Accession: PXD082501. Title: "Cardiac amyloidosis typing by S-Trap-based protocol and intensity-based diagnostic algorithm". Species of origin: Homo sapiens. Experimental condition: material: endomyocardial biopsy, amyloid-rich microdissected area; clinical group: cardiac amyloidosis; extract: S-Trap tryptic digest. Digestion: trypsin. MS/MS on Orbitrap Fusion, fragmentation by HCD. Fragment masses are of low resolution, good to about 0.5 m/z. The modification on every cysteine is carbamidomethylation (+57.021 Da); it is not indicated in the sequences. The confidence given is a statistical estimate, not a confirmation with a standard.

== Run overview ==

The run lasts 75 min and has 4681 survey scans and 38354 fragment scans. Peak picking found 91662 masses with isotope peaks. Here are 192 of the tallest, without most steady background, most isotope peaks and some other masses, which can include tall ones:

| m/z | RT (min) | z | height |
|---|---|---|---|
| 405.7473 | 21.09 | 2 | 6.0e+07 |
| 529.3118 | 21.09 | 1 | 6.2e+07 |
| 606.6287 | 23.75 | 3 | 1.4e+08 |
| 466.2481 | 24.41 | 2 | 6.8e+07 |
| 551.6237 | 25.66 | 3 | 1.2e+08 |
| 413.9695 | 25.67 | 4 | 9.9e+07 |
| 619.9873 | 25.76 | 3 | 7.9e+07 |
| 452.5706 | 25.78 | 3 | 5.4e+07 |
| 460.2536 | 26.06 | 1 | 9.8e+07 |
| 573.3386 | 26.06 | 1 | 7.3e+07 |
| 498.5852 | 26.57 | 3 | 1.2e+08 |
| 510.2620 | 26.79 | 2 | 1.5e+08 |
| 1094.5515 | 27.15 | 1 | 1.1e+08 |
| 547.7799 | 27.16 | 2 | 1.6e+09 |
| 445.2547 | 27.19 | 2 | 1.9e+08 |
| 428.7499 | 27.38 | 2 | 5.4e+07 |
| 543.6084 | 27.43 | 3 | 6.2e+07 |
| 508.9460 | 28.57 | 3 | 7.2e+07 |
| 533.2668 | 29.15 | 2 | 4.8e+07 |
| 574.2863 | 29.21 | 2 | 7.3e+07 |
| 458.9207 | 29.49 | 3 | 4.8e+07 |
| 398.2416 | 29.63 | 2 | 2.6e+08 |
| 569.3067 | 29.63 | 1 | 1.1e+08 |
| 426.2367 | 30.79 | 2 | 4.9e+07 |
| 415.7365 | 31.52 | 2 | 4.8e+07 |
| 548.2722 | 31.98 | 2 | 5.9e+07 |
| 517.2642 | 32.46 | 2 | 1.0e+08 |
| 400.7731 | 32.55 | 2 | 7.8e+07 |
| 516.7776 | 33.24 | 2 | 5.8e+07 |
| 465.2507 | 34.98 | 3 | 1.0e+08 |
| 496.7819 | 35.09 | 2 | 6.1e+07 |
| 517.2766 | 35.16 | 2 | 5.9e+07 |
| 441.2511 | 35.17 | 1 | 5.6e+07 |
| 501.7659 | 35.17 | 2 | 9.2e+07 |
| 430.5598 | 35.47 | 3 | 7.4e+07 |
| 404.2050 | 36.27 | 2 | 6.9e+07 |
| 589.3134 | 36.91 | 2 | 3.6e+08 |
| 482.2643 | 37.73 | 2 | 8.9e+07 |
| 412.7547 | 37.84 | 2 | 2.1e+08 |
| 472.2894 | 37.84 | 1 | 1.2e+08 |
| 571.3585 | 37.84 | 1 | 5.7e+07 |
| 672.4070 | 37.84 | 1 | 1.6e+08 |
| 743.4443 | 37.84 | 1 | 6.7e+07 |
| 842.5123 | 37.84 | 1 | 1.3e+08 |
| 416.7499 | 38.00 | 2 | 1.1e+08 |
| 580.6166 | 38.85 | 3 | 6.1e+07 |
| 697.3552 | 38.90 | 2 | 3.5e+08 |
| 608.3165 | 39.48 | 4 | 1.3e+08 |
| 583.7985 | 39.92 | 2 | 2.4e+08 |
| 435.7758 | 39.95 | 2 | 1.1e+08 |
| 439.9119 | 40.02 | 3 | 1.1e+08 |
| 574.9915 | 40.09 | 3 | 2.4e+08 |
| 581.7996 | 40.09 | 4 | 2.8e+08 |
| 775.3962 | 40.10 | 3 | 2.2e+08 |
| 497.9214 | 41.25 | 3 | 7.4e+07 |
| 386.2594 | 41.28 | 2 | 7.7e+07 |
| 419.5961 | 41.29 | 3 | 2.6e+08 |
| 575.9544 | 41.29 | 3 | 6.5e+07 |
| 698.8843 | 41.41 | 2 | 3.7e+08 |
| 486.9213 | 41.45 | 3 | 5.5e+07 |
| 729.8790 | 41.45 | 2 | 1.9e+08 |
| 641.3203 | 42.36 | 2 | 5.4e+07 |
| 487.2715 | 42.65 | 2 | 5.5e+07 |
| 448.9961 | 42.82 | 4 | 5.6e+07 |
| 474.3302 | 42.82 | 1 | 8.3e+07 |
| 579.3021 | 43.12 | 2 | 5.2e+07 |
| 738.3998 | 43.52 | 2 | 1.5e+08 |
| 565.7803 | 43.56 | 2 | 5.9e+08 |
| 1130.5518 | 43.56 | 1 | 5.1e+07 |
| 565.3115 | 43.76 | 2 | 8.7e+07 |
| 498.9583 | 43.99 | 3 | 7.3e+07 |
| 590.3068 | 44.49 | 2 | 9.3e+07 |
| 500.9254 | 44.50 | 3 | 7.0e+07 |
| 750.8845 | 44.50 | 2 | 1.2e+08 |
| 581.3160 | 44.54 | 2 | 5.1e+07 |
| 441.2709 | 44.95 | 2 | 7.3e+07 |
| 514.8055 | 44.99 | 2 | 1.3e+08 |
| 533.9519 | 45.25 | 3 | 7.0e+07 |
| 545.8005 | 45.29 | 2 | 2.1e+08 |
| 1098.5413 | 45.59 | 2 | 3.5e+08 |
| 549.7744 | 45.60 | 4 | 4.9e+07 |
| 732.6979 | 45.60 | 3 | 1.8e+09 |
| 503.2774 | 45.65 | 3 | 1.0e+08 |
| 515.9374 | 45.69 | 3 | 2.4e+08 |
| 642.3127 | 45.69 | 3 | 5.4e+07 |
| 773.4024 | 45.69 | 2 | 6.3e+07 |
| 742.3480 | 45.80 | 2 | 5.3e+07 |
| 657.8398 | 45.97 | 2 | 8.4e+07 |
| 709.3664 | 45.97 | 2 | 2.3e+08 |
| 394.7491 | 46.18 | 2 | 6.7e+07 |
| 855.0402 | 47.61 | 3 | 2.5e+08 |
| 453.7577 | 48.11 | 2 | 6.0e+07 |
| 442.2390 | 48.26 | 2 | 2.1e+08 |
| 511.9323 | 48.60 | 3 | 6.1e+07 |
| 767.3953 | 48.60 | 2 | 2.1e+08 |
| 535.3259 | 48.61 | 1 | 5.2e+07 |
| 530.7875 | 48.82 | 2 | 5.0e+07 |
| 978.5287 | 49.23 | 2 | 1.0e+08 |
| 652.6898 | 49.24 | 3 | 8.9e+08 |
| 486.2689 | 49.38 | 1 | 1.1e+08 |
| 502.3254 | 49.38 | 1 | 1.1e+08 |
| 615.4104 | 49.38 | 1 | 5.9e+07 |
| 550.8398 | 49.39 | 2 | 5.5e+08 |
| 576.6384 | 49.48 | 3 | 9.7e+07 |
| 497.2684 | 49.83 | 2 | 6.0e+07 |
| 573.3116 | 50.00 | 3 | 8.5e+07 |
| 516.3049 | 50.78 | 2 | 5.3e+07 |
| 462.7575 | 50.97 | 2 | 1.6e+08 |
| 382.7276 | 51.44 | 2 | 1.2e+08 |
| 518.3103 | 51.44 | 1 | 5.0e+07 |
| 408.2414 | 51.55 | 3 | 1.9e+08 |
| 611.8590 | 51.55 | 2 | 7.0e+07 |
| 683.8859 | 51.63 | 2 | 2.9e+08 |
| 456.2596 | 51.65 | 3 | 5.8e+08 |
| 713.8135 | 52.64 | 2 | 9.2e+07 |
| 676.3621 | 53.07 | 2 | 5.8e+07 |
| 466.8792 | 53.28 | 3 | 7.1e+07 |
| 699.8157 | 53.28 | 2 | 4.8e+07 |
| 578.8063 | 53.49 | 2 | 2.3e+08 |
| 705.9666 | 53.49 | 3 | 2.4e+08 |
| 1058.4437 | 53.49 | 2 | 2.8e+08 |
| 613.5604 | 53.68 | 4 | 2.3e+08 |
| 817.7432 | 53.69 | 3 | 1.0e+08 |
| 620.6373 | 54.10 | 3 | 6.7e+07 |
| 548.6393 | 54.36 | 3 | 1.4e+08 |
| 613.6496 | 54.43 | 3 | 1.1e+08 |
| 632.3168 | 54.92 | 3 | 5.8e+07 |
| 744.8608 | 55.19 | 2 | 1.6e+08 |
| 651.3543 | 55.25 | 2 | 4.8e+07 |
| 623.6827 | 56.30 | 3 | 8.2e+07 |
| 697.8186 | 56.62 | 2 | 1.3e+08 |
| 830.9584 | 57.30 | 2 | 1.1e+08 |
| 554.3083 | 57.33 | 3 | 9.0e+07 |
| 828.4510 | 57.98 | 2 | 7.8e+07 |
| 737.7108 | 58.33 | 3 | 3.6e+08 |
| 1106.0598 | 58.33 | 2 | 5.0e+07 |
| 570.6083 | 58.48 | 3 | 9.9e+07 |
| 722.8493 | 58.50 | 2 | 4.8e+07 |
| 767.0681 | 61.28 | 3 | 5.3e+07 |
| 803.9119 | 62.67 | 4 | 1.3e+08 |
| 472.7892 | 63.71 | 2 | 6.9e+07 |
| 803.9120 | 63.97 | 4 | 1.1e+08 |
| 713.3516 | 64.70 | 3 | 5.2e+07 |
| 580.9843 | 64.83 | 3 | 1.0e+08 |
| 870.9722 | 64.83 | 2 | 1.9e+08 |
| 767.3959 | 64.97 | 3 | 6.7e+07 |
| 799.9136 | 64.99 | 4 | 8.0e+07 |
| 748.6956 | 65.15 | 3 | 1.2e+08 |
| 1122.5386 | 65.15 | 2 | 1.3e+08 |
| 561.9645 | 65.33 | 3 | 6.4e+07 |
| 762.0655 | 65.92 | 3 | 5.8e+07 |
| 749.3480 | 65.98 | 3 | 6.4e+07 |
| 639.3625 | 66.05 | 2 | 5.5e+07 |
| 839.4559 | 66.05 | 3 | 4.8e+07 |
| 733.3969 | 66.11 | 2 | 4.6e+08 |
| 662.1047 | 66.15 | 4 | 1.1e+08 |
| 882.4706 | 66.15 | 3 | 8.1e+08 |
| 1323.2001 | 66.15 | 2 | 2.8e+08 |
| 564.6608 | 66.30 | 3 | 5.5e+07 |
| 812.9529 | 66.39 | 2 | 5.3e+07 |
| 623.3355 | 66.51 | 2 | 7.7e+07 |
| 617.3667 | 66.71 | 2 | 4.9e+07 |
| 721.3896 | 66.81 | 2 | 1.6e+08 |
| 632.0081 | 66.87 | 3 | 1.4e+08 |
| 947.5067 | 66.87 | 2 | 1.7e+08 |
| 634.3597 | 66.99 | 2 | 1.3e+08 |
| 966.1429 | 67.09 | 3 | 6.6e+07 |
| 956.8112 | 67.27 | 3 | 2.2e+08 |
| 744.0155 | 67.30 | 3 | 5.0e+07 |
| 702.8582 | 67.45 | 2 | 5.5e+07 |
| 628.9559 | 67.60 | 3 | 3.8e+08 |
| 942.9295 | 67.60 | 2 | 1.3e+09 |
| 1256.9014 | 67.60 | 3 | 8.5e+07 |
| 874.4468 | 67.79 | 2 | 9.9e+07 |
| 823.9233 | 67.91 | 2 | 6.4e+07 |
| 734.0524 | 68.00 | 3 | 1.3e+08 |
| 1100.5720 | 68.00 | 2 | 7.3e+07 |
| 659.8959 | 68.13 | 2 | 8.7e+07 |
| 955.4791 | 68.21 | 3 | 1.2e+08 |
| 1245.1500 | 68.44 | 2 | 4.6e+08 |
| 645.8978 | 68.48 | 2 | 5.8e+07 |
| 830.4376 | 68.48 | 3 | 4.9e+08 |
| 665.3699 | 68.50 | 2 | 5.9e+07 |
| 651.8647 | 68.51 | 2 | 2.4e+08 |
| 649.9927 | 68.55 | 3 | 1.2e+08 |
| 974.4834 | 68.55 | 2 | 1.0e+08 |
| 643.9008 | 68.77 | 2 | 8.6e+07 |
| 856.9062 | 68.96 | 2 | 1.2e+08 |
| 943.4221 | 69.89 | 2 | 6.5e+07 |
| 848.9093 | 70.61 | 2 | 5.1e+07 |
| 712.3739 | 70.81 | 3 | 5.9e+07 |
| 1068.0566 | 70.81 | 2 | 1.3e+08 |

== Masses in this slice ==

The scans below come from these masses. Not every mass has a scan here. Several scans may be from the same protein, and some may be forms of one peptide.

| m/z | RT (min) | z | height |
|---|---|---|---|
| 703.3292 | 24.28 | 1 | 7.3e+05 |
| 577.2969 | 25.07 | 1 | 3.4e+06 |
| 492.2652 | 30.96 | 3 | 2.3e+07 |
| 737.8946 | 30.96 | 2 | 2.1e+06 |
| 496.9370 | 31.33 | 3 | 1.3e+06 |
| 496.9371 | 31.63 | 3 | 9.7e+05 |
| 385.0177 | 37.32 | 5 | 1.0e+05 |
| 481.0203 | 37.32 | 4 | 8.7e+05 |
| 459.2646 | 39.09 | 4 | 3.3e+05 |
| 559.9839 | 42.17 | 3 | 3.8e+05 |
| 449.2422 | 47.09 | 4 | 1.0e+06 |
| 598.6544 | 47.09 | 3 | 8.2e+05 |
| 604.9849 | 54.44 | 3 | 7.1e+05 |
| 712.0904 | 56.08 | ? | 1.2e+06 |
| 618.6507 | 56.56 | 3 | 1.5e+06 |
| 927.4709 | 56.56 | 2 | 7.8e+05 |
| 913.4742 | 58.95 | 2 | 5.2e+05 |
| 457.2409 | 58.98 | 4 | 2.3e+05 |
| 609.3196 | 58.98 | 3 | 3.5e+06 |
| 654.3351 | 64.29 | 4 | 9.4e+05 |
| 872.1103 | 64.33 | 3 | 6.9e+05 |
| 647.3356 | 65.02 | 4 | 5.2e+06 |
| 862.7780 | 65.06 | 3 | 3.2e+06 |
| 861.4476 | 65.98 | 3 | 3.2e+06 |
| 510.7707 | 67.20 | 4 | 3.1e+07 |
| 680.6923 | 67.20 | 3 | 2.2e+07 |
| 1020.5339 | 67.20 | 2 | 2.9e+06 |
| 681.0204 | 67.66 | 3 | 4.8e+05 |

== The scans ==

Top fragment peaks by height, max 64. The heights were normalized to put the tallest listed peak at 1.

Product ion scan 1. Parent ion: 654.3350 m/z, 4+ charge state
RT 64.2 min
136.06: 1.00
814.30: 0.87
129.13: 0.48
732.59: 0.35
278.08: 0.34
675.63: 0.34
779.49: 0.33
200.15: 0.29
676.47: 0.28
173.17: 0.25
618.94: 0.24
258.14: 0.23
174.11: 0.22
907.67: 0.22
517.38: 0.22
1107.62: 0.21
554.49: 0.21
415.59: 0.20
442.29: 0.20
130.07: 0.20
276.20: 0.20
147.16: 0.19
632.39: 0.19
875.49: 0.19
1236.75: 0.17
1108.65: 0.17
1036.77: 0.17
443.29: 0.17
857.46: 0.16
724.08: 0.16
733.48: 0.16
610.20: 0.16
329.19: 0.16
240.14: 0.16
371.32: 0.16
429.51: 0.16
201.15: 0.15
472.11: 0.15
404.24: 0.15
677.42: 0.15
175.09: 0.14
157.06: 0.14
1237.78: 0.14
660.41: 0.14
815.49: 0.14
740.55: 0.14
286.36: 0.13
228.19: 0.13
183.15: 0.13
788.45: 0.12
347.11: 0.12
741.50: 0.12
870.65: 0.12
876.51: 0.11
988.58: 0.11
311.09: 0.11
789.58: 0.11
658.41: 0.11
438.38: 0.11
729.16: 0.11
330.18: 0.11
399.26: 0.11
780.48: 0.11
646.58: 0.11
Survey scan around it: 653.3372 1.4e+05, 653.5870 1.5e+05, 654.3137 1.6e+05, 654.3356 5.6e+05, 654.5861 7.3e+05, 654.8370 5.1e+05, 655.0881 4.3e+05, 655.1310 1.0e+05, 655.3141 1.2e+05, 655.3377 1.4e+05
Fragment annotation: y_1-H2O 129.13 | immonium Y 136.06 | y_1 147.16 | b_2-NH3 183.15 | b_2 200.15 | y_2 276.20 | b_3 329.19 | y_3 404.24 | b_7^2 438.38 | b_4 442.29 | y_4 517.38 | y_9^2 554.49 | y_10^2 618.94 | y_5 632.39 | b_5 660.41 | y_11^2 675.63 | y_12^2 732.59 | y_6 779.49 | y_6 M+1 780.48 | b_6 788.45 | y_13^2 814.30 | b_7-H2O 857.46 | y_14^2 870.65 | b_7 875.49 | b_7 M+1 876.51 | y_7 907.67 | b_8 988.58 | y_9 1107.62 | y_9 M+1 1108.65 | y_10 1236.75 | y_10 M+1 1237.78
Rank 1: AKELW[Dioxidation]QSIYNLEAEKFDLQEK
Reliability: probable
Other contenders: none
Protein: Troponin T, cardiac muscle (TNNT2, P45379)

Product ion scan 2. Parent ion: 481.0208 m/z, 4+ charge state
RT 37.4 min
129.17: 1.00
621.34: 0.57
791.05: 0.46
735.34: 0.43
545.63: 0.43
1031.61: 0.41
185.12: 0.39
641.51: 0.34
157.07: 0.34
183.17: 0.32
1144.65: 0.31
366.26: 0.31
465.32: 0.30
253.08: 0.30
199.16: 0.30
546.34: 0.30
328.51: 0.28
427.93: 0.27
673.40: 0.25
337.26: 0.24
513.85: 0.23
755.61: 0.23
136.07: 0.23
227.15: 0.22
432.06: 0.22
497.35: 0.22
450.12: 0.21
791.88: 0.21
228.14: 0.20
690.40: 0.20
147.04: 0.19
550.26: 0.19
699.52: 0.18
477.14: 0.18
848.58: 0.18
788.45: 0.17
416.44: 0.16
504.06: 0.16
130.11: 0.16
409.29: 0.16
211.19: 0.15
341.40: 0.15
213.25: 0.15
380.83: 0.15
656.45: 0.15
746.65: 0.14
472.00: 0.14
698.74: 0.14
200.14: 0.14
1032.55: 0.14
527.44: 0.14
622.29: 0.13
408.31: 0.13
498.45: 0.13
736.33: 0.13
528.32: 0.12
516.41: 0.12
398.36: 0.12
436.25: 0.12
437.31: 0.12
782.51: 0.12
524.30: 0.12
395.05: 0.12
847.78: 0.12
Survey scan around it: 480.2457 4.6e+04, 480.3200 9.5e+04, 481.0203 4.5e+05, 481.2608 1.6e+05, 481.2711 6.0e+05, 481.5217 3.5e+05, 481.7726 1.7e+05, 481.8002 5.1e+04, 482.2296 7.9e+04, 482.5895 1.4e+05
Fragment annotation: y_1-H2O 129.17 | y_1 147.04 | b_2-NH3 211.19 | y_5^2 337.26 | b_3 341.40 | y_8^2 516.41 | y_10^2 641.51 | y_5-NH3 656.45 | y_5 673.40 | y_12^2 755.61 | y_6 788.45 | y_13^2 791.05 | y_14^2 847.78 | y_8 1031.61 | y_8 M+1 1032.55 | y_9 1144.65
Rank 1: KVLAIDHLNEDQLREK
Reliability: confident
Other contenders: none
Protein: Troponin T, cardiac muscle (TNNT2, P45379)

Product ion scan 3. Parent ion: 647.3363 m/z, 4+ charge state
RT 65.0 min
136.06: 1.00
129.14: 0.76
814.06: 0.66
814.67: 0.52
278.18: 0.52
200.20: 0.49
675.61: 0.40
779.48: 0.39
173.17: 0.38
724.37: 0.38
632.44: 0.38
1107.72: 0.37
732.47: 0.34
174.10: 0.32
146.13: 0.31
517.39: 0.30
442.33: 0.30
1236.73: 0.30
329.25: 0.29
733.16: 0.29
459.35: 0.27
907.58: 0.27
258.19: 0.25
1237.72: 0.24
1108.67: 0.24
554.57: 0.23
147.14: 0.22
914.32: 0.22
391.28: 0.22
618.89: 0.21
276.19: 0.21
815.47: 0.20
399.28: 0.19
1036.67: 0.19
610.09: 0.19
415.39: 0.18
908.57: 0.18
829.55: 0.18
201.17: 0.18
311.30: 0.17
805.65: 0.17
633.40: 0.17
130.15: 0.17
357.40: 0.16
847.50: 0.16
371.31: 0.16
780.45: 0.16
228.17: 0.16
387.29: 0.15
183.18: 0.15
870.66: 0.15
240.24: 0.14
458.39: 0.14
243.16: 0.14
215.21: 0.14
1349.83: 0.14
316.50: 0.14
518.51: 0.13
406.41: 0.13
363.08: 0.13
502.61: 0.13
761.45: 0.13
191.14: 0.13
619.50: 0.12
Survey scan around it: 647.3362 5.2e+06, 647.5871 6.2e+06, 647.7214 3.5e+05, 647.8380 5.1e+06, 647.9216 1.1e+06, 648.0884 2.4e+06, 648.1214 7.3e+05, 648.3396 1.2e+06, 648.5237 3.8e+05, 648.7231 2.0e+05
Relative to scan 1, the neutral mass is about 27.99 Da lighter. The peaks in common include that scan's y_9, y_9^2, y_10, y_10^2, y_11^2, y_12^2, y_13^2 and y_14^2. Shifted by that mass: that scan's b_7 to 847.50.
Fragment annotation: y_1-H2O 129.14 | immonium Y 136.06 | b_2-NH3 183.18 | b_2 200.20 | y_2-H2O 258.19 | y_2 276.19 | b_3-H2O 311.30 | b_3 329.25 | y_3-NH3 387.29 | b_4 442.33 | y_4 517.39 | y_4 M+1 518.51 | y_9^2 554.57 | y_10-H2O^2 or y_15^3 610.09 | y_10^2 618.89 | y_5 or b_5 632.44 | y_11^2 675.61 | y_12^2 732.47 | y_6-H2O 761.45 | y_6 779.48 | y_6 M+1 780.45 | y_13^2 814.06 | b_7-H2O 829.55 | b_7 847.50 | y_14^2 870.66 | y_7 907.58 | y_7 M+1 908.57 | y_15^2 914.32 | y_8 1036.67 | y_9 1107.72 | y_9 M+1 1108.67 | y_10 1236.73 | y_11 1349.83
Rank 1: AKELW[Trp->Kynurenin]QSIYNLEAEKFDLQEK
Reliability: probable
Other contenders: none
Protein: Troponin T, cardiac muscle (TNNT2, P45379)

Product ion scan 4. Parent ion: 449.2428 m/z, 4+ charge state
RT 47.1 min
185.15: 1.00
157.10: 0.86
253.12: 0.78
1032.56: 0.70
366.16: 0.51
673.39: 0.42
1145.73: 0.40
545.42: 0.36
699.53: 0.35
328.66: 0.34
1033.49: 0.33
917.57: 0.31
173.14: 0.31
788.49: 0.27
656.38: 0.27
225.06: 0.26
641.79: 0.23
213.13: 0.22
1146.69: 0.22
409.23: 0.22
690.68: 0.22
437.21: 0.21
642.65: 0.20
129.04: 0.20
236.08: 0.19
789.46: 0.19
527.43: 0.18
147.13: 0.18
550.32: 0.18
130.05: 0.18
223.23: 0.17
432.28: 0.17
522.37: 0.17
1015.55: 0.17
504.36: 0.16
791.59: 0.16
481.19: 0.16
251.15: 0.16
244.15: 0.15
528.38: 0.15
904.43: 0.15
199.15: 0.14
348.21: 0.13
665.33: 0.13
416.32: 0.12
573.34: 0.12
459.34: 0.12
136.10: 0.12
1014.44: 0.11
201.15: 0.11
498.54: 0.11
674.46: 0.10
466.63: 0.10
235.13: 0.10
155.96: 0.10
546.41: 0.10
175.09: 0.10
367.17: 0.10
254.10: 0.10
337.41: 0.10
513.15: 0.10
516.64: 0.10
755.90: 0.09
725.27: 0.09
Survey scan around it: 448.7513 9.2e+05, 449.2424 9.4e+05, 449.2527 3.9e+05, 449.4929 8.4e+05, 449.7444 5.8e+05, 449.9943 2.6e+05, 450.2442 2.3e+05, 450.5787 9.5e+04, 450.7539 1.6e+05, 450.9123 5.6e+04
Compared with scan 2, this peptide measures about 127.11 Da lighter. Recurring here: scan 2's y_1, y_5, y_5^2, y_6, y_10^2 and y_12^2.
Fragment annotation: y_1 147.13 | a_2 185.15 | b_2 213.13 | y_5^2 337.41 | y_3 432.28 | y_7^2 459.34 | y_4-H2O 527.43 | y_4 545.42 | y_4 M+1 546.41 | b_14^3 550.32 | y_9^2 573.34 | y_10^2 641.79 | y_5 673.39 | y_5 M+1 674.46 | y_11^2 699.53 | y_12^2 755.90 | y_6 788.49 | y_13^2 791.59 | y_7 917.57 | y_8-NH3 1015.55 | y_8 1032.56 | y_8 M+1 1033.49 | y_9 1145.73 | y_9 M+1 1146.69
Rank 1: VLAIDHLN[Deamidated]EDQLREK
Reliability: probable
Other contenders: none
Protein: Troponin T, cardiac muscle (TNNT2, P45379)

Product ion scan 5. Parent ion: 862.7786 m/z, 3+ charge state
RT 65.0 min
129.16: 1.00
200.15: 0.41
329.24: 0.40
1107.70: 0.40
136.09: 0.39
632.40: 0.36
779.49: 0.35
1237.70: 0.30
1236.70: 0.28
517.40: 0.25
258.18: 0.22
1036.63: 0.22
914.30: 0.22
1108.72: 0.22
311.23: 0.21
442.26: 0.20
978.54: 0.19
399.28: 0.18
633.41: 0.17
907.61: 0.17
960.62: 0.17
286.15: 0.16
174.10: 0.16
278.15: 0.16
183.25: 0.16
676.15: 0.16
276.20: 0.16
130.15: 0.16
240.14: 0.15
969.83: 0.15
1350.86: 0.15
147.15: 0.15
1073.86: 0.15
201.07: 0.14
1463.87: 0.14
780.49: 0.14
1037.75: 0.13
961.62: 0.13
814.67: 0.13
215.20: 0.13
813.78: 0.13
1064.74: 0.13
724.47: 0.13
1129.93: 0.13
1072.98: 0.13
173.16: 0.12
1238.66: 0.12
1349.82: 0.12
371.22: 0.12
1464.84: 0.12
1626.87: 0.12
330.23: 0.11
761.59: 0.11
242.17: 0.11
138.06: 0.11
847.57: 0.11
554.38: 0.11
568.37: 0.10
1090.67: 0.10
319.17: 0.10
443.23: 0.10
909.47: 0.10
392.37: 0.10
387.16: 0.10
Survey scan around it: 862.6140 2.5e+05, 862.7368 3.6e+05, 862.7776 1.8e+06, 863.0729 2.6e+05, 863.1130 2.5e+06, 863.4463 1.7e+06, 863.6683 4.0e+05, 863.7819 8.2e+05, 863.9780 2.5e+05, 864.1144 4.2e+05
Same neutral mass as scan 3, in a different charge state and at about the same time. The peaks in common include scan 3's y_6, y_7, y_8, y_9, y_9^2, y_10, y_11 and y_15^2.
Fragment annotation: y_1-H2O 129.16 | immonium Y 136.09 | y_1 147.15 | b_2-NH3 183.25 | b_2 200.15 | y_2-H2O 258.18 | y_2 276.20 | b_3-H2O 311.23 | b_3 329.24 | b_4 442.26 | y_4 517.40 | y_9^2 554.38 | y_5 or b_5 632.40 | b_11^2 676.15 | y_6 779.49 | y_6 M+1 780.49 | b_7 847.57 | y_7 907.61 | y_15^2 914.30 | b_8 960.62 | y_8 1036.63 | y_8 M+1 1037.75 | y_17^2 1072.98 | y_9-NH3 1090.67 | y_9 1107.70 | y_9 M+1 1108.72 | y_18^2 1129.93 | y_10 1236.70 | b_10 1237.70 | b_10 M+1 1238.66 | y_11 1349.82 | b_11 1350.86 | y_12 1463.87 | y_12 M+1 1464.84 | y_13 1626.87
Rank 1: AKELW[Trp->Kynurenin]QSIYNLEAEKFDLQEK
Reliability: probable
Other contenders: none
Protein: Troponin T, cardiac muscle (TNNT2, P45379)

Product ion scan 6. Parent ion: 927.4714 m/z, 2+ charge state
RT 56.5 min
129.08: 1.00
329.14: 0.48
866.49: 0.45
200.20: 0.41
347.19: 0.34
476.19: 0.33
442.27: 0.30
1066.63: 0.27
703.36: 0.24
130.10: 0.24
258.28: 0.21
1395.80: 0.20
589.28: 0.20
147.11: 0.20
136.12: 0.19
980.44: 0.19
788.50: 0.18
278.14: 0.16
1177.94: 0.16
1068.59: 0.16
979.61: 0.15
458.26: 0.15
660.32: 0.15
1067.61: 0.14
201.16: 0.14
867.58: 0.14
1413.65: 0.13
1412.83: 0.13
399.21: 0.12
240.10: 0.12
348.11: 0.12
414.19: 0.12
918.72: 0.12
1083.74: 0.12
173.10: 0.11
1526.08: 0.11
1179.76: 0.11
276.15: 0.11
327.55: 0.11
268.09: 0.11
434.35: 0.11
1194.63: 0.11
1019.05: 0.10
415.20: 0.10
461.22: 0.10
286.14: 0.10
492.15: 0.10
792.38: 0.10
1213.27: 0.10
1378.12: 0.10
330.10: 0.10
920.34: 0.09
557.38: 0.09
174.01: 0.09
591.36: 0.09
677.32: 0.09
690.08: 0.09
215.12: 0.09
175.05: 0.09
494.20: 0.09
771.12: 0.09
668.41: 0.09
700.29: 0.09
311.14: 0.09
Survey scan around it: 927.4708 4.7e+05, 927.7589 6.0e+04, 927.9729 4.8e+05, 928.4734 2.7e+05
Compared with scan 1, this peptide measures about 760.38 Da lighter. The peaks in common include scan 1's b_2, b_3, b_4, b_5, b_6, y_1 and y_2. Shifted by that mass: that scan's y_9 to 347.19 (y_3 here), y_10 to 476.19 (y_4 here).
Fragment annotation: y_1-H2O 129.08 | immonium Y 136.12 | y_1 147.11 | b_2 200.20 | y_2 276.15 | b_3-H2O 311.14 | b_3 329.14 | y_3 347.19 | a_4 414.19 | b_4 442.27 | y_4-H2O 458.26 | y_4 476.19 | y_5 589.28 | b_5 660.32 | b_11^2 690.08 | y_6 703.36 | b_6 788.50 | y_7 866.49 | y_7 M+1 867.58 | prec-H2O^2 918.72 | y_8 979.61 | y_9 1066.63 | y_9 M+1 1067.61 | y_10 1194.63
Rank 1: AKELW[Dioxidation]QSIYNLEAEK
Reliability: probable
Other contenders: none
Protein: Troponin T, cardiac muscle (TNNT2, P45379)

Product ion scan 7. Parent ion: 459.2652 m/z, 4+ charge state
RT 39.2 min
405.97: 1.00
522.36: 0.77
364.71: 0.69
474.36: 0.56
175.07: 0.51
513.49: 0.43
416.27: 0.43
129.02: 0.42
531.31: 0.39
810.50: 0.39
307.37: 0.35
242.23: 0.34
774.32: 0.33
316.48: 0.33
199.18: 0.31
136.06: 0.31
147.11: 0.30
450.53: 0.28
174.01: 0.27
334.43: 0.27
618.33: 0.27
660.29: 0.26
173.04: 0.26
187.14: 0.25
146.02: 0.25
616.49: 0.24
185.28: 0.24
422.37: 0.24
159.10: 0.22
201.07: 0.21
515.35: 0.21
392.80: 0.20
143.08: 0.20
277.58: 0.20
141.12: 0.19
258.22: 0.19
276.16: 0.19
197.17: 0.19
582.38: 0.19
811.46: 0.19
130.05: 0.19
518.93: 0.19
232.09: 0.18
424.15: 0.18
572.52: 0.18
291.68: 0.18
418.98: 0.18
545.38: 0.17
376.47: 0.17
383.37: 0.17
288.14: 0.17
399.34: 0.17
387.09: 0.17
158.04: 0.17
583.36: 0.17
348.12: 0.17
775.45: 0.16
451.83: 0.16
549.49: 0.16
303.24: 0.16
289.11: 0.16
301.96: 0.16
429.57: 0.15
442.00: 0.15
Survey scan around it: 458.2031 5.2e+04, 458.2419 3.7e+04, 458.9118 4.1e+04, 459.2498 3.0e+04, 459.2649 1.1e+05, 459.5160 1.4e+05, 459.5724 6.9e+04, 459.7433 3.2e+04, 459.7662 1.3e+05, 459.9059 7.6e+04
Fragment annotation: a_1 129.02 | y_1-NH3 158.04 | y_1 175.07 | y_2 288.14 | b_5^2 291.68 | b_8^3 316.48 | b_7^2 405.97 | y_3 416.27 | b_8^2 474.36 | y_4 531.31 | b_5 582.38 | y_5 660.29 | y_6 774.32 | y_6 M+1 775.45 | b_7 810.50 | b_7 M+1 811.46
Rank 1: RK[Methyl]VLAIDHLNEDQLR
Reliability: likely
Other contenders: R[Methyl]KVLAIDHLNEDQLR (unlikely)
Protein: Troponin T, cardiac muscle (TNNT2, P45379)

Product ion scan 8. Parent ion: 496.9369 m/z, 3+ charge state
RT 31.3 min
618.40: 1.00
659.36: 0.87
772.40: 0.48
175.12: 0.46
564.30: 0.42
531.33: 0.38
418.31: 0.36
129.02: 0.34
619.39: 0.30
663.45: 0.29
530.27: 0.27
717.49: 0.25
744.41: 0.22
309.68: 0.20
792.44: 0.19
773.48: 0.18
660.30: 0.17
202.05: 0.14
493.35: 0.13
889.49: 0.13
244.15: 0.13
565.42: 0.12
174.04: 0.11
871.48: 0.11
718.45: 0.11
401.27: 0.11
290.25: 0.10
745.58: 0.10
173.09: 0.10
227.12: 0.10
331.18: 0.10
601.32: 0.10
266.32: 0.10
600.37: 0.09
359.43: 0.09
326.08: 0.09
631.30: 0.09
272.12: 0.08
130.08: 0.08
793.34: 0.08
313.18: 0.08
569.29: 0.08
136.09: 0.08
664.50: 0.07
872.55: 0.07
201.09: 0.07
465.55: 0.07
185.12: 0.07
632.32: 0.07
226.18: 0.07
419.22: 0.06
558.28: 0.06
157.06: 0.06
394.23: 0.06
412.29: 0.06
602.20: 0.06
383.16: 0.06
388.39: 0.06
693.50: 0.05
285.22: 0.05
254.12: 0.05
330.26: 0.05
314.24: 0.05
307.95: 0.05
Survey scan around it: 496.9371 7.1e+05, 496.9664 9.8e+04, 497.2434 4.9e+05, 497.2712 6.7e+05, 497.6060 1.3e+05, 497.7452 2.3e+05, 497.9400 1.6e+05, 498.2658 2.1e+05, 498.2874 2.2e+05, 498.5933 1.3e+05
Fragment annotation: y_1-H2O 157.06 | y_1 175.12 | a_2 244.15 | b_2-H2O 254.12 | b_2 or y_2-H2O 272.12 | y_2 290.25 | y_5^2 309.68 | b_5^2 330.26 | y_6^2 359.43 | b_3-H2O 383.16 | b_3 401.27 | y_3 418.31 | y_3 M+1 419.22 | b_4 530.27 | y_4 531.33 | y_5-NH3 601.32 | y_5 618.40 | y_5 M+1 619.39 | a_5 631.30 | b_5 659.36 | b_5 M+1 660.30 | y_6 717.49 | y_6 M+1 718.45 | b_6 772.40 | b_6 M+1 773.48 | b_7 871.48 | b_7 M+1 872.55
Rank 1: KE[Methyl]EEELVSLKDR
Reliability: likely
Other contenders: K[Methyl]EEEELVSLKDR (unlikely)
Protein: Troponin T, cardiac muscle (TNNT2, P45379)

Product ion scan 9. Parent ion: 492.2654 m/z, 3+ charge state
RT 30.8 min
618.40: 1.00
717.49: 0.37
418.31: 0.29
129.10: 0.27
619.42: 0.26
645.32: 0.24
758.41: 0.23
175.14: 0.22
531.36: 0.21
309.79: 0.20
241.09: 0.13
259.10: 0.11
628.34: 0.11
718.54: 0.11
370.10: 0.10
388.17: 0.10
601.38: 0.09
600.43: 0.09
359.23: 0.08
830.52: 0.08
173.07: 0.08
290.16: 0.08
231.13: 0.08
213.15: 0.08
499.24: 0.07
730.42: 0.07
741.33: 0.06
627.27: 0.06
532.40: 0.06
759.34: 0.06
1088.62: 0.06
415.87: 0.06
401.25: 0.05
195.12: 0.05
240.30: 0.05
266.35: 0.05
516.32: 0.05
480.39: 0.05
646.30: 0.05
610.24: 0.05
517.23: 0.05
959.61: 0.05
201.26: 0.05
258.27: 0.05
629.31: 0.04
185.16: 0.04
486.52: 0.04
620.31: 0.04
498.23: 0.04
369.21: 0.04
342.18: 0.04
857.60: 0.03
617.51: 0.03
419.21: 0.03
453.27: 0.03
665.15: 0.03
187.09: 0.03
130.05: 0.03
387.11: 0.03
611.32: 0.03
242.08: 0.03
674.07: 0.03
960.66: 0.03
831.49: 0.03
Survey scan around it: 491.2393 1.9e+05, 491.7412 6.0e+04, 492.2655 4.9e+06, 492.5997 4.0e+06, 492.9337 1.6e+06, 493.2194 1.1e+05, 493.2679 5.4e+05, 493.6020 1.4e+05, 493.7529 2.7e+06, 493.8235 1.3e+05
Fragment annotation: y_1 175.14 | b_2-NH3 241.09 | b_2 258.27 | b_4^2 259.10 | y_4^2 266.35 | y_2 290.16 | y_5^2 309.79 | a_3 or y_6^2 359.23 | b_3-H2O 369.21 | b_3-NH3 370.10 | y_3-NH3 401.25 | y_7^2 415.87 | y_3 418.31 | y_3 M+1 419.21 | y_8^2 480.39 | b_4-H2O 498.23 | b_4-NH3 499.24 | b_4 516.32 | y_4 531.36 | y_4 M+1 532.40 | y_10-H2O^2 or y_5-H2O 600.43 | y_5-NH3 601.38 | y_5 618.40 | y_5 M+1 619.42 | b_5-H2O 627.27 | b_5-NH3 628.34 | b_5-NH3 M+1 629.31 | b_5 645.32 | b_5 M+1 646.30 | y_11^2 674.07 | y_6 717.49 | y_6 M+1 718.54 | b_6-NH3 741.33 | b_6 758.41 | b_6 M+1 759.34 | y_7 830.52 | y_7 M+1 831.49 | b_7 857.60 | y_8 959.61 | y_8 M+1 960.66 | y_9 1088.62
Rank 1: KEEEELVSLKDR
Reliability: confident
Other contenders: none
Protein: Troponin T, cardiac muscle (TNNT2, P45379)

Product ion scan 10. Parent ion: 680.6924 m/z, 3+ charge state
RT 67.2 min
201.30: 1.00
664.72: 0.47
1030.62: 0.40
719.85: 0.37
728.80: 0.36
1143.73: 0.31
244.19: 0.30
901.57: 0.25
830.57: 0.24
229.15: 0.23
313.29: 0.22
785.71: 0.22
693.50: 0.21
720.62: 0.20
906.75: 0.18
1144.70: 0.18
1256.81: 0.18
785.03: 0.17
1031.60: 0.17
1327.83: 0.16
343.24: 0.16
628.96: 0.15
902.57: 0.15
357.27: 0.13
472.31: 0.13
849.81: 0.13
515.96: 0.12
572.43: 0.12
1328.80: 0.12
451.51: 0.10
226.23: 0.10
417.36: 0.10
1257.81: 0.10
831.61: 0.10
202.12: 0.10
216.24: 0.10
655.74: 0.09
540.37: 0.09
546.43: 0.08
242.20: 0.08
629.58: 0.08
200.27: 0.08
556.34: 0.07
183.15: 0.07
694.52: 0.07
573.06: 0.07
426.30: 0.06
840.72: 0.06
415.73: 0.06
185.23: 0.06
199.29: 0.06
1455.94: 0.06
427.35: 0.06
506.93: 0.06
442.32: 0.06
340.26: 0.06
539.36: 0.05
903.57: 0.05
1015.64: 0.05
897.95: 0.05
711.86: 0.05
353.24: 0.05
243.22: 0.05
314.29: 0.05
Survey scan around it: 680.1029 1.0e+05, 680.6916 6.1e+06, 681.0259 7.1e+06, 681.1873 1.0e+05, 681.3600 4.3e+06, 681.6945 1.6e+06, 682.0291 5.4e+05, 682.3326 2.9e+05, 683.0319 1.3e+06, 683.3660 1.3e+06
Fragment annotation: a_2 201.30 | b_2 229.15 | b_3 343.24 | b_6^2 357.27 | y_6^2 415.73 | y_3 417.36 | y_7^2 451.51 | b_4 472.31 | y_8-H2O^2 506.93 | y_8^2 515.96 | y_4 546.43 | y_9^2 572.43 | y_10^2 628.96 | y_11^2 664.72 | y_5 693.50 | y_5 M+1 694.52 | y_12^2 728.80 | y_13^2 785.03 | y_6 830.57 | y_6 M+1 831.61 | y_14-H2O^2 840.72 | y_14^2 849.81 | y_7 901.57 | y_7 M+1 902.57 | y_15^2 906.75 | y_8 1030.62 | y_8 M+1 1031.60 | y_9 1143.73 | y_9 M+1 1144.70 | y_10 1256.81 | y_10 M+1 1257.81 | y_11 1327.83 | y_11 M+1 1328.80 | y_12 1455.94
Rank 1: DLNELQALIEAHFENRK
Reliability: confident
Other contenders: none
Protein: Troponin T, cardiac muscle (TNNT2, P45379)

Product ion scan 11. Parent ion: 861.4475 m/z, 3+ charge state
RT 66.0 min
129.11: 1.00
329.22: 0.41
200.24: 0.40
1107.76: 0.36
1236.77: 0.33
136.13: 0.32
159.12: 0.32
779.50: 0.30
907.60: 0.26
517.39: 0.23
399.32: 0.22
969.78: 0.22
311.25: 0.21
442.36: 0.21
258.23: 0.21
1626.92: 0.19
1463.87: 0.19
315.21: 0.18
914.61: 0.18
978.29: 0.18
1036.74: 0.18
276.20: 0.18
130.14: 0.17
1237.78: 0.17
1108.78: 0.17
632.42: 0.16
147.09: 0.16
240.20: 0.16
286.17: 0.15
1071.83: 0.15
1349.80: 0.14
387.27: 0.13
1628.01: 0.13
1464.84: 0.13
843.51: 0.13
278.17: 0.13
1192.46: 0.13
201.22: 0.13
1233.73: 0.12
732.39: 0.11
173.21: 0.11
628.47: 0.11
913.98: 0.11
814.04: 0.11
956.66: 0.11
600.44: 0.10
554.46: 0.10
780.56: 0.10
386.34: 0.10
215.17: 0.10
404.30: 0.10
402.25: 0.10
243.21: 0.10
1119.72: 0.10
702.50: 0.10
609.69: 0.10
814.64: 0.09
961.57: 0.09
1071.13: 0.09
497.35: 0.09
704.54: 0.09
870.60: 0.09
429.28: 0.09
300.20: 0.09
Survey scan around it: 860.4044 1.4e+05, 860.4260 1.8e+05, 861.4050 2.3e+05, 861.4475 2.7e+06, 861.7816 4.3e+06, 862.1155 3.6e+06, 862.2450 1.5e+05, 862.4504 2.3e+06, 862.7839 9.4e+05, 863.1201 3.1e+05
Against scan 5, this peptide measures about 3.99 Da lighter. Recurring here: scan 5's y_8, y_9, y_9^2, y_10, y_11, y_12, y_13 and y_15^2. Shifted by that mass, divided by the ion's charge: that scan's b_7 to 843.51, b_8 to 956.66, b_10 to 1233.73, y_17^2 to 1071.13.
Fragment annotation: y_1-H2O 129.11 | immonium Y 136.13 | y_1 147.09 | immonium W 159.12 | b_2 200.24 | y_2-H2O 258.23 | y_2 276.20 | b_3-H2O 311.25 | b_3 329.22 | y_3-H2O 386.34 | y_3-NH3 387.27 | y_3 404.30 | b_4 442.36 | y_4 517.39 | y_9^2 554.46 | a_5 600.44 | b_5 628.47 | y_5 632.42 | y_12^2 732.39 | y_6 779.50 | y_6 M+1 780.56 | y_13^2 814.04 | b_7 843.51 | y_14^2 870.60 | y_7 907.60 | y_15^2 913.98 | b_8 956.66 | y_16^2 978.29 | y_8 1036.74 | y_17^2 1071.13 | y_9 1107.76 | y_9 M+1 1108.78 | b_9 1119.72 | y_19^2 1192.46 | b_10 1233.73 | y_10 1236.77 | y_10 M+1 1237.78 | y_11 1349.80 | y_12 1463.87 | y_12 M+1 1464.84 | y_13 1626.92 | y_13 M+1 1628.01
Rank 1: AKELWQSIYNLEAEKFDLQEK
Reliability: confident
Other contenders: none
Protein: Troponin T, cardiac muscle (TNNT2, P45379)

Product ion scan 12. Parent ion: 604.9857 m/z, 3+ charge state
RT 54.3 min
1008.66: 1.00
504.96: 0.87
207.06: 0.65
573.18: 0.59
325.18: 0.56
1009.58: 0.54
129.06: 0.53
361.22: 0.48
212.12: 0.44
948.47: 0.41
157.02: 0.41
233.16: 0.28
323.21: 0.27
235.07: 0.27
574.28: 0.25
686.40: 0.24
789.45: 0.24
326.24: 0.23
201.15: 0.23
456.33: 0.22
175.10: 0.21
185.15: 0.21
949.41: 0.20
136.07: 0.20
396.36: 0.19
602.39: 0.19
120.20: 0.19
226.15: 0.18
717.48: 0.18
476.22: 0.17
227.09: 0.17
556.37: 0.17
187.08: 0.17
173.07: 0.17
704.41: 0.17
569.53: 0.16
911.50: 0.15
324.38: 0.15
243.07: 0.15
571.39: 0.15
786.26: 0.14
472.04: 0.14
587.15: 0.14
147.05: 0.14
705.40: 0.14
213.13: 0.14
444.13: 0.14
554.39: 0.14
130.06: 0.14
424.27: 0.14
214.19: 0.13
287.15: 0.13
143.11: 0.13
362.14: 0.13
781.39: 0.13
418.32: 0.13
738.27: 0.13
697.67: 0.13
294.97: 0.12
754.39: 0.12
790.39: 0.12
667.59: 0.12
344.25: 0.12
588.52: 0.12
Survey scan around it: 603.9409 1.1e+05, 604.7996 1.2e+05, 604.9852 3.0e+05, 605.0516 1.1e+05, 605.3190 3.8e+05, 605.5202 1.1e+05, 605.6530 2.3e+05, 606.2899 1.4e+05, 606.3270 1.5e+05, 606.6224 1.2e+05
Fragment annotation: immonium F 120.20 | y_1-H2O 157.02 | y_1 175.10 | a_2 207.06 | b_2 235.07 | y_2-NH3 or y_5^2 287.15 | y_3 361.22 | y_3 M+1 362.14 | y_8^2 456.33 | y_4 476.22 | y_9^2 504.96 | y_10^2 554.39 | y_5 573.18 | y_5 M+1 574.28 | y_6 686.40 | y_8 911.50 | y_9 1008.66 | y_9 M+1 1009.58
Rank 1: SFM[Oxidation]PNLVPPKIPDGER
Reliability: confident
Other contenders: none
Protein: Troponin T, cardiac muscle (TNNT2, P45379)

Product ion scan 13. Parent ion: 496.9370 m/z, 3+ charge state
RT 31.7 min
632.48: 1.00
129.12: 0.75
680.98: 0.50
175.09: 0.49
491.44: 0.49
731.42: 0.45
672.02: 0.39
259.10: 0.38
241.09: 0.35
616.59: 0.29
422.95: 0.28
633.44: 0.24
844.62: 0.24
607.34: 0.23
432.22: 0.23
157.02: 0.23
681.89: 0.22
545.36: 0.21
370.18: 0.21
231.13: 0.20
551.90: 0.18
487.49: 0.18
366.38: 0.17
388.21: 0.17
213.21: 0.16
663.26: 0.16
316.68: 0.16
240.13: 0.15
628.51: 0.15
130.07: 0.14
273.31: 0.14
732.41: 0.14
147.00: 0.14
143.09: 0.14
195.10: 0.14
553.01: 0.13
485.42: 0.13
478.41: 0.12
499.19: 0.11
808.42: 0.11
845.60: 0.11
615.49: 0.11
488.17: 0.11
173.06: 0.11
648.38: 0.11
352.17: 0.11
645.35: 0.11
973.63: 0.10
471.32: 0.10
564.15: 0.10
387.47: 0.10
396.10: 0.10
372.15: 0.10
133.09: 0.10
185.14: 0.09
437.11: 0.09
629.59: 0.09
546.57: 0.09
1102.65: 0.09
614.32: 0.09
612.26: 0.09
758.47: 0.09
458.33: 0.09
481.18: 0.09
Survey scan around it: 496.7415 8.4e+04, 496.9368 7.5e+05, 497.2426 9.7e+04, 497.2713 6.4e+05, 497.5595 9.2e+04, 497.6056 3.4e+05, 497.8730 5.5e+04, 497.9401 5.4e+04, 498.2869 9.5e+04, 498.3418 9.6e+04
Relative to scan 9, the neutral mass is about 14.01 Da heavier. The peaks in common include that scan's b_4^2, b_5, b_6 and y_1. Shifted by that mass, divided by the ion's charge: scan 9's y_3 to 432.22, y_4 to 545.36, y_4^2 to 273.31, y_5 to 632.48, y_5^2 to 316.68.
Fragment annotation: y_1 175.09 | b_2-H2O 240.13 | b_2-NH3 241.09 | b_4^2 259.10 | y_4^2 273.31 | y_5^2 316.68 | y_6^2 366.38 | b_3-NH3 370.18 | y_7^2 422.95 | y_3 432.22 | y_8^2 487.49 | b_4-NH3 499.19 | y_4 545.36 | y_9^2 551.90 | y_5-H2O 614.32 | y_10^2 616.59 | y_5 632.48 | y_5 M+1 633.44 | b_5 645.35 | y_11-H2O^2 672.02 | y_11^2 680.98 | y_6 731.42 | y_6 M+1 732.41 | b_6 758.47 | y_7 844.62 | y_7 M+1 845.60 | y_8 973.63 | y_9 1102.65
Rank 1: KEEEELVSLK[Methyl]DR
Reliability: likely
Other contenders: KEEEELVSLKD[Methyl]R (unlikely)
Protein: Troponin T, cardiac muscle (TNNT2, P45379)

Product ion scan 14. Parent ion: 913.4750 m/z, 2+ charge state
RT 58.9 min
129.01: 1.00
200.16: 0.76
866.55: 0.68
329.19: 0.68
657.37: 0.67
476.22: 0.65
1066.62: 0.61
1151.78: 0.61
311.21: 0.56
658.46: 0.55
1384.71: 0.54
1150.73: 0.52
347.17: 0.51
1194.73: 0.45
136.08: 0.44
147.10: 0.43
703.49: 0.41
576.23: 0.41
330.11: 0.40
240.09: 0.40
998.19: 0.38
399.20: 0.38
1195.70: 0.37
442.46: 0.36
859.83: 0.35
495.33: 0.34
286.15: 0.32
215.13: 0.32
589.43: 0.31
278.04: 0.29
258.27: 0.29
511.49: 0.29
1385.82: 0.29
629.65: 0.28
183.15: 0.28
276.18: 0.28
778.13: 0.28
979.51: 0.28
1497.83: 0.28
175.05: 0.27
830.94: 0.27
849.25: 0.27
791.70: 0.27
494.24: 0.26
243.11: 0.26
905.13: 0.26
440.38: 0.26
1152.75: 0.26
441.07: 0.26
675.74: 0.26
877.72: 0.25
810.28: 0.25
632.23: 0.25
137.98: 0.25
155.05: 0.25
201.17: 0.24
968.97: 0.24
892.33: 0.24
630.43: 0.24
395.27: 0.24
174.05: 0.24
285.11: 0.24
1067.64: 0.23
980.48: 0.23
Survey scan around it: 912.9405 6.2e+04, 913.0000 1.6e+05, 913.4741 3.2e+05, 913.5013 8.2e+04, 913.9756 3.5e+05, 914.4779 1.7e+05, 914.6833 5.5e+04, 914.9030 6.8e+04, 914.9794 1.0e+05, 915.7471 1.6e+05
Relative to scan 5, the neutral mass is about 760.38 Da lighter. The peaks in common include scan 5's b_2, b_3, b_4, y_1 and y_2. Moved by the same mass: that scan's y_9 to 347.17 (y_3 here), y_10 to 476.22 (y_4 here), y_11 to 589.43 (y_5 here), y_12 to 703.49 (y_6 here), y_13 to 866.55 (y_7 here).
Fragment annotation: y_1-H2O 129.01 | immonium Y 136.08 | y_1 147.10 | b_2-NH3 183.15 | b_2 200.16 | y_2-H2O 258.27 | y_2 276.18 | b_3-H2O 311.21 | b_3 329.19 | y_3 347.17 | b_4 442.46 | y_4 476.22 | y_5 589.43 | b_5 632.23 | y_6 703.49 | y_7 866.55 | y_8 979.51 | y_9 1066.62 | y_9 M+1 1067.64 | y_10 1194.73 | y_10 M+1 1195.70 | y_11 1384.71 | y_11 M+1 1385.82 | y_12 1497.83
Rank 1: AKELW[Trp->Kynurenin]QSIYNLEAEK
Reliability: probable
Other contenders: none
Protein: Troponin T, cardiac muscle (TNNT2, P45379)

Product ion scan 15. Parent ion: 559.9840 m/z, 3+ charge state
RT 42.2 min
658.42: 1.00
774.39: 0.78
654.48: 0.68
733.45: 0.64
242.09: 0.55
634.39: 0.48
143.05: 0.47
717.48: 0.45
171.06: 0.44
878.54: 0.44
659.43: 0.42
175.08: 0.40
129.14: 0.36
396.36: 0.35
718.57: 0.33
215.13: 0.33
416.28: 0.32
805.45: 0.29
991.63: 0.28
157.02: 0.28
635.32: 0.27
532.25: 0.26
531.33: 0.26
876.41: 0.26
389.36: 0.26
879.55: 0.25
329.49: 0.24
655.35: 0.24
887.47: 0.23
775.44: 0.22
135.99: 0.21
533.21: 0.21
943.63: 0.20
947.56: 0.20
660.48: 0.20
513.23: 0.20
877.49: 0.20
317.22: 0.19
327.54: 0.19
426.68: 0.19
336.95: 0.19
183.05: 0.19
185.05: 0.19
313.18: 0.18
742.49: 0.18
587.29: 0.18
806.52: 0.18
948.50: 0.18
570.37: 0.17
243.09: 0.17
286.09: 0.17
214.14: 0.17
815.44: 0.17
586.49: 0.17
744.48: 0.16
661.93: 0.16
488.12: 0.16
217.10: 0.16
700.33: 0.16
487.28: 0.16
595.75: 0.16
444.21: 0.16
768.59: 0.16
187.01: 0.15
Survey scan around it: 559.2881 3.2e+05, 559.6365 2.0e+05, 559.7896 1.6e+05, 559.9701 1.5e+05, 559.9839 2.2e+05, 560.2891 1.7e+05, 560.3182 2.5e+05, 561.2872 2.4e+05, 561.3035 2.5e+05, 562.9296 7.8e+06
Fragment annotation: y_1 175.08 | a_2 or b_4^2 214.14 | b_2 242.09 | b_7^2 396.36 | y_3 416.28 | y_7^2 444.21 | y_4 531.33 | y_9^2 570.37 | b_6 654.48 | b_6 M+1 655.35 | y_13^2 768.59 | y_6 774.39 | y_6 M+1 775.44 | y_7 887.47
Rank 1: K[Methyl]VLAIDHLNEDQLR
Reliability: probable
Other contenders: none
Protein: Troponin T, cardiac muscle (TNNT2, P45379)

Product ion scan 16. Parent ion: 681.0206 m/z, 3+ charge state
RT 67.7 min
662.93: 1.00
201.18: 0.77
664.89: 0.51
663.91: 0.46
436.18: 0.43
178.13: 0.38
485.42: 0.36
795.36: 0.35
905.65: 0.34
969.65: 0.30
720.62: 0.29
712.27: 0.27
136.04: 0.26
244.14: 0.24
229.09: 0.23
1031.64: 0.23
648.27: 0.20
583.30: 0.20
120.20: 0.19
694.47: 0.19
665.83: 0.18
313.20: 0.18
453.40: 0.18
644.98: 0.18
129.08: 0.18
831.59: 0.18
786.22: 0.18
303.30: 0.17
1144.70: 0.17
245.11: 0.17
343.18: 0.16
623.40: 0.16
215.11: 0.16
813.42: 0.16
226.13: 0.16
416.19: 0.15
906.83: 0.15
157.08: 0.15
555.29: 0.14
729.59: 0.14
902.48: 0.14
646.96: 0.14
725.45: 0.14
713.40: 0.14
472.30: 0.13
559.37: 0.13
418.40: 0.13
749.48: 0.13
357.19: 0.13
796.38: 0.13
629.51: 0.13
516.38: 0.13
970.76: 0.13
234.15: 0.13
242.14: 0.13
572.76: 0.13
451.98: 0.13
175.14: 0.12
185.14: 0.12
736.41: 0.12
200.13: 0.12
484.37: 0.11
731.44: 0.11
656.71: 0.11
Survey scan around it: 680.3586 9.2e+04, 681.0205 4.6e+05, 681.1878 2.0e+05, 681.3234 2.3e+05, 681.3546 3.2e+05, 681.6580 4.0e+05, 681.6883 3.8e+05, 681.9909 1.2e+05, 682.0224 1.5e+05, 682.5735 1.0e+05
Compared with scan 10, the neutral mass is about 0.98 Da heavier. Recurring here: that scan's b_2, b_3, b_4, y_7^2, y_8^2, y_9^2 and y_11^2.
Fragment annotation: immonium F 120.20 | a_2 201.18 | b_2 229.09 | y_2 303.30 | b_3 343.18 | y_3 418.40 | y_7^2 451.98 | b_4 472.30 | y_8^2 516.38 | y_9^2 572.76 | y_10^2 629.51 | y_11^2 664.89 | y_5 694.47 | y_6-H2O 813.42 | y_6 831.59 | y_7 902.48 | y_8 1031.64 | y_9 1144.70
Rank 1: DLNELQALIEAHFEN[Deamidated]RK
Reliability: probable
Other contenders: none
Protein: Troponin T, cardiac muscle (TNNT2, P45379)

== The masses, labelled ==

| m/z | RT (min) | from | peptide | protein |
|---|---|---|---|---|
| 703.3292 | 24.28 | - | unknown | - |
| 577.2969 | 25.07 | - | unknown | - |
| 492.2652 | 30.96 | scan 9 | KEEEELVSLKDR | TNNT2 |
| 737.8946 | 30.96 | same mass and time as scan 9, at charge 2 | KEEEELVSLKDR | TNNT2 |
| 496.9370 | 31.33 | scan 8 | KE[Methyl]EEELVSLKDR (site uncertain) | TNNT2 |
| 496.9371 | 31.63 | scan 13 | KEEEELVSLK[Methyl]DR (site uncertain) | TNNT2 |
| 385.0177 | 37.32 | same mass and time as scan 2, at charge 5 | KVLAIDHLNEDQLREK | TNNT2 |
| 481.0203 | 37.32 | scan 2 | KVLAIDHLNEDQLREK | TNNT2 |
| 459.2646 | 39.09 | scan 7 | RK[Methyl]VLAIDHLNEDQLR (site uncertain) | TNNT2 |
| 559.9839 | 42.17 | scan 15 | K[Methyl]VLAIDHLNEDQLR | TNNT2 |
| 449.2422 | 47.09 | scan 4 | VLAIDHLN[Deamidated]EDQLREK | TNNT2 |
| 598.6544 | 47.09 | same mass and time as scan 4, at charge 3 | VLAIDHLN[Deamidated]EDQLREK | TNNT2 |
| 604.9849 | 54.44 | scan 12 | SFM[Oxidation]PNLVPPKIPDGER | TNNT2 |
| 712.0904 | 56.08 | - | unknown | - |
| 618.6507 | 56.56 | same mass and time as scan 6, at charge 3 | AKELW[Dioxidation]QSIYNLEAEK | TNNT2 |
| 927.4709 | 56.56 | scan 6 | AKELW[Dioxidation]QSIYNLEAEK | TNNT2 |
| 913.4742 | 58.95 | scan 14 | AKELW[Trp->Kynurenin]QSIYNLEAEK | TNNT2 |
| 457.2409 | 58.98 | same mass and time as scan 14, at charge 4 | AKELW[Trp->Kynurenin]QSIYNLEAEK | TNNT2 |
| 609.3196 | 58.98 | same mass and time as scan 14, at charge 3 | AKELW[Trp->Kynurenin]QSIYNLEAEK | TNNT2 |
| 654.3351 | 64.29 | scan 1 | AKELW[Dioxidation]QSIYNLEAEKFDLQEK | TNNT2 |
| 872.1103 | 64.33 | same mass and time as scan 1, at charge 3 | AKELW[Dioxidation]QSIYNLEAEKFDLQEK | TNNT2 |
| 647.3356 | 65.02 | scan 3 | AKELW[Trp->Kynurenin]QSIYNLEAEKFDLQEK | TNNT2 |
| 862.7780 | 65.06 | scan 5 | AKELW[Trp->Kynurenin]QSIYNLEAEKFDLQEK | TNNT2 |
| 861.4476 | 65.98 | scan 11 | AKELWQSIYNLEAEKFDLQEK | TNNT2 |
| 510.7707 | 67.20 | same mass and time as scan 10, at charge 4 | DLNELQALIEAHFENRK | TNNT2 |
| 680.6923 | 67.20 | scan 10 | DLNELQALIEAHFENRK | TNNT2 |
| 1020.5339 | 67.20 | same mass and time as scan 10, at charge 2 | DLNELQALIEAHFENRK | TNNT2 |
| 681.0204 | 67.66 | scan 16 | DLNELQALIEAHFEN[Deamidated]RK | TNNT2 |

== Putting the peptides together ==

- Scans 1, 2, 3, 4, 5, 6, 7, 8, 9, 10, 11, 12, 13, 14, 15 and 16: 9 peptides of Troponin T, cardiac muscle (TNNT2, P45379). These scans cover residues 79-94, 108-136 and 226-263 of its 298 residues.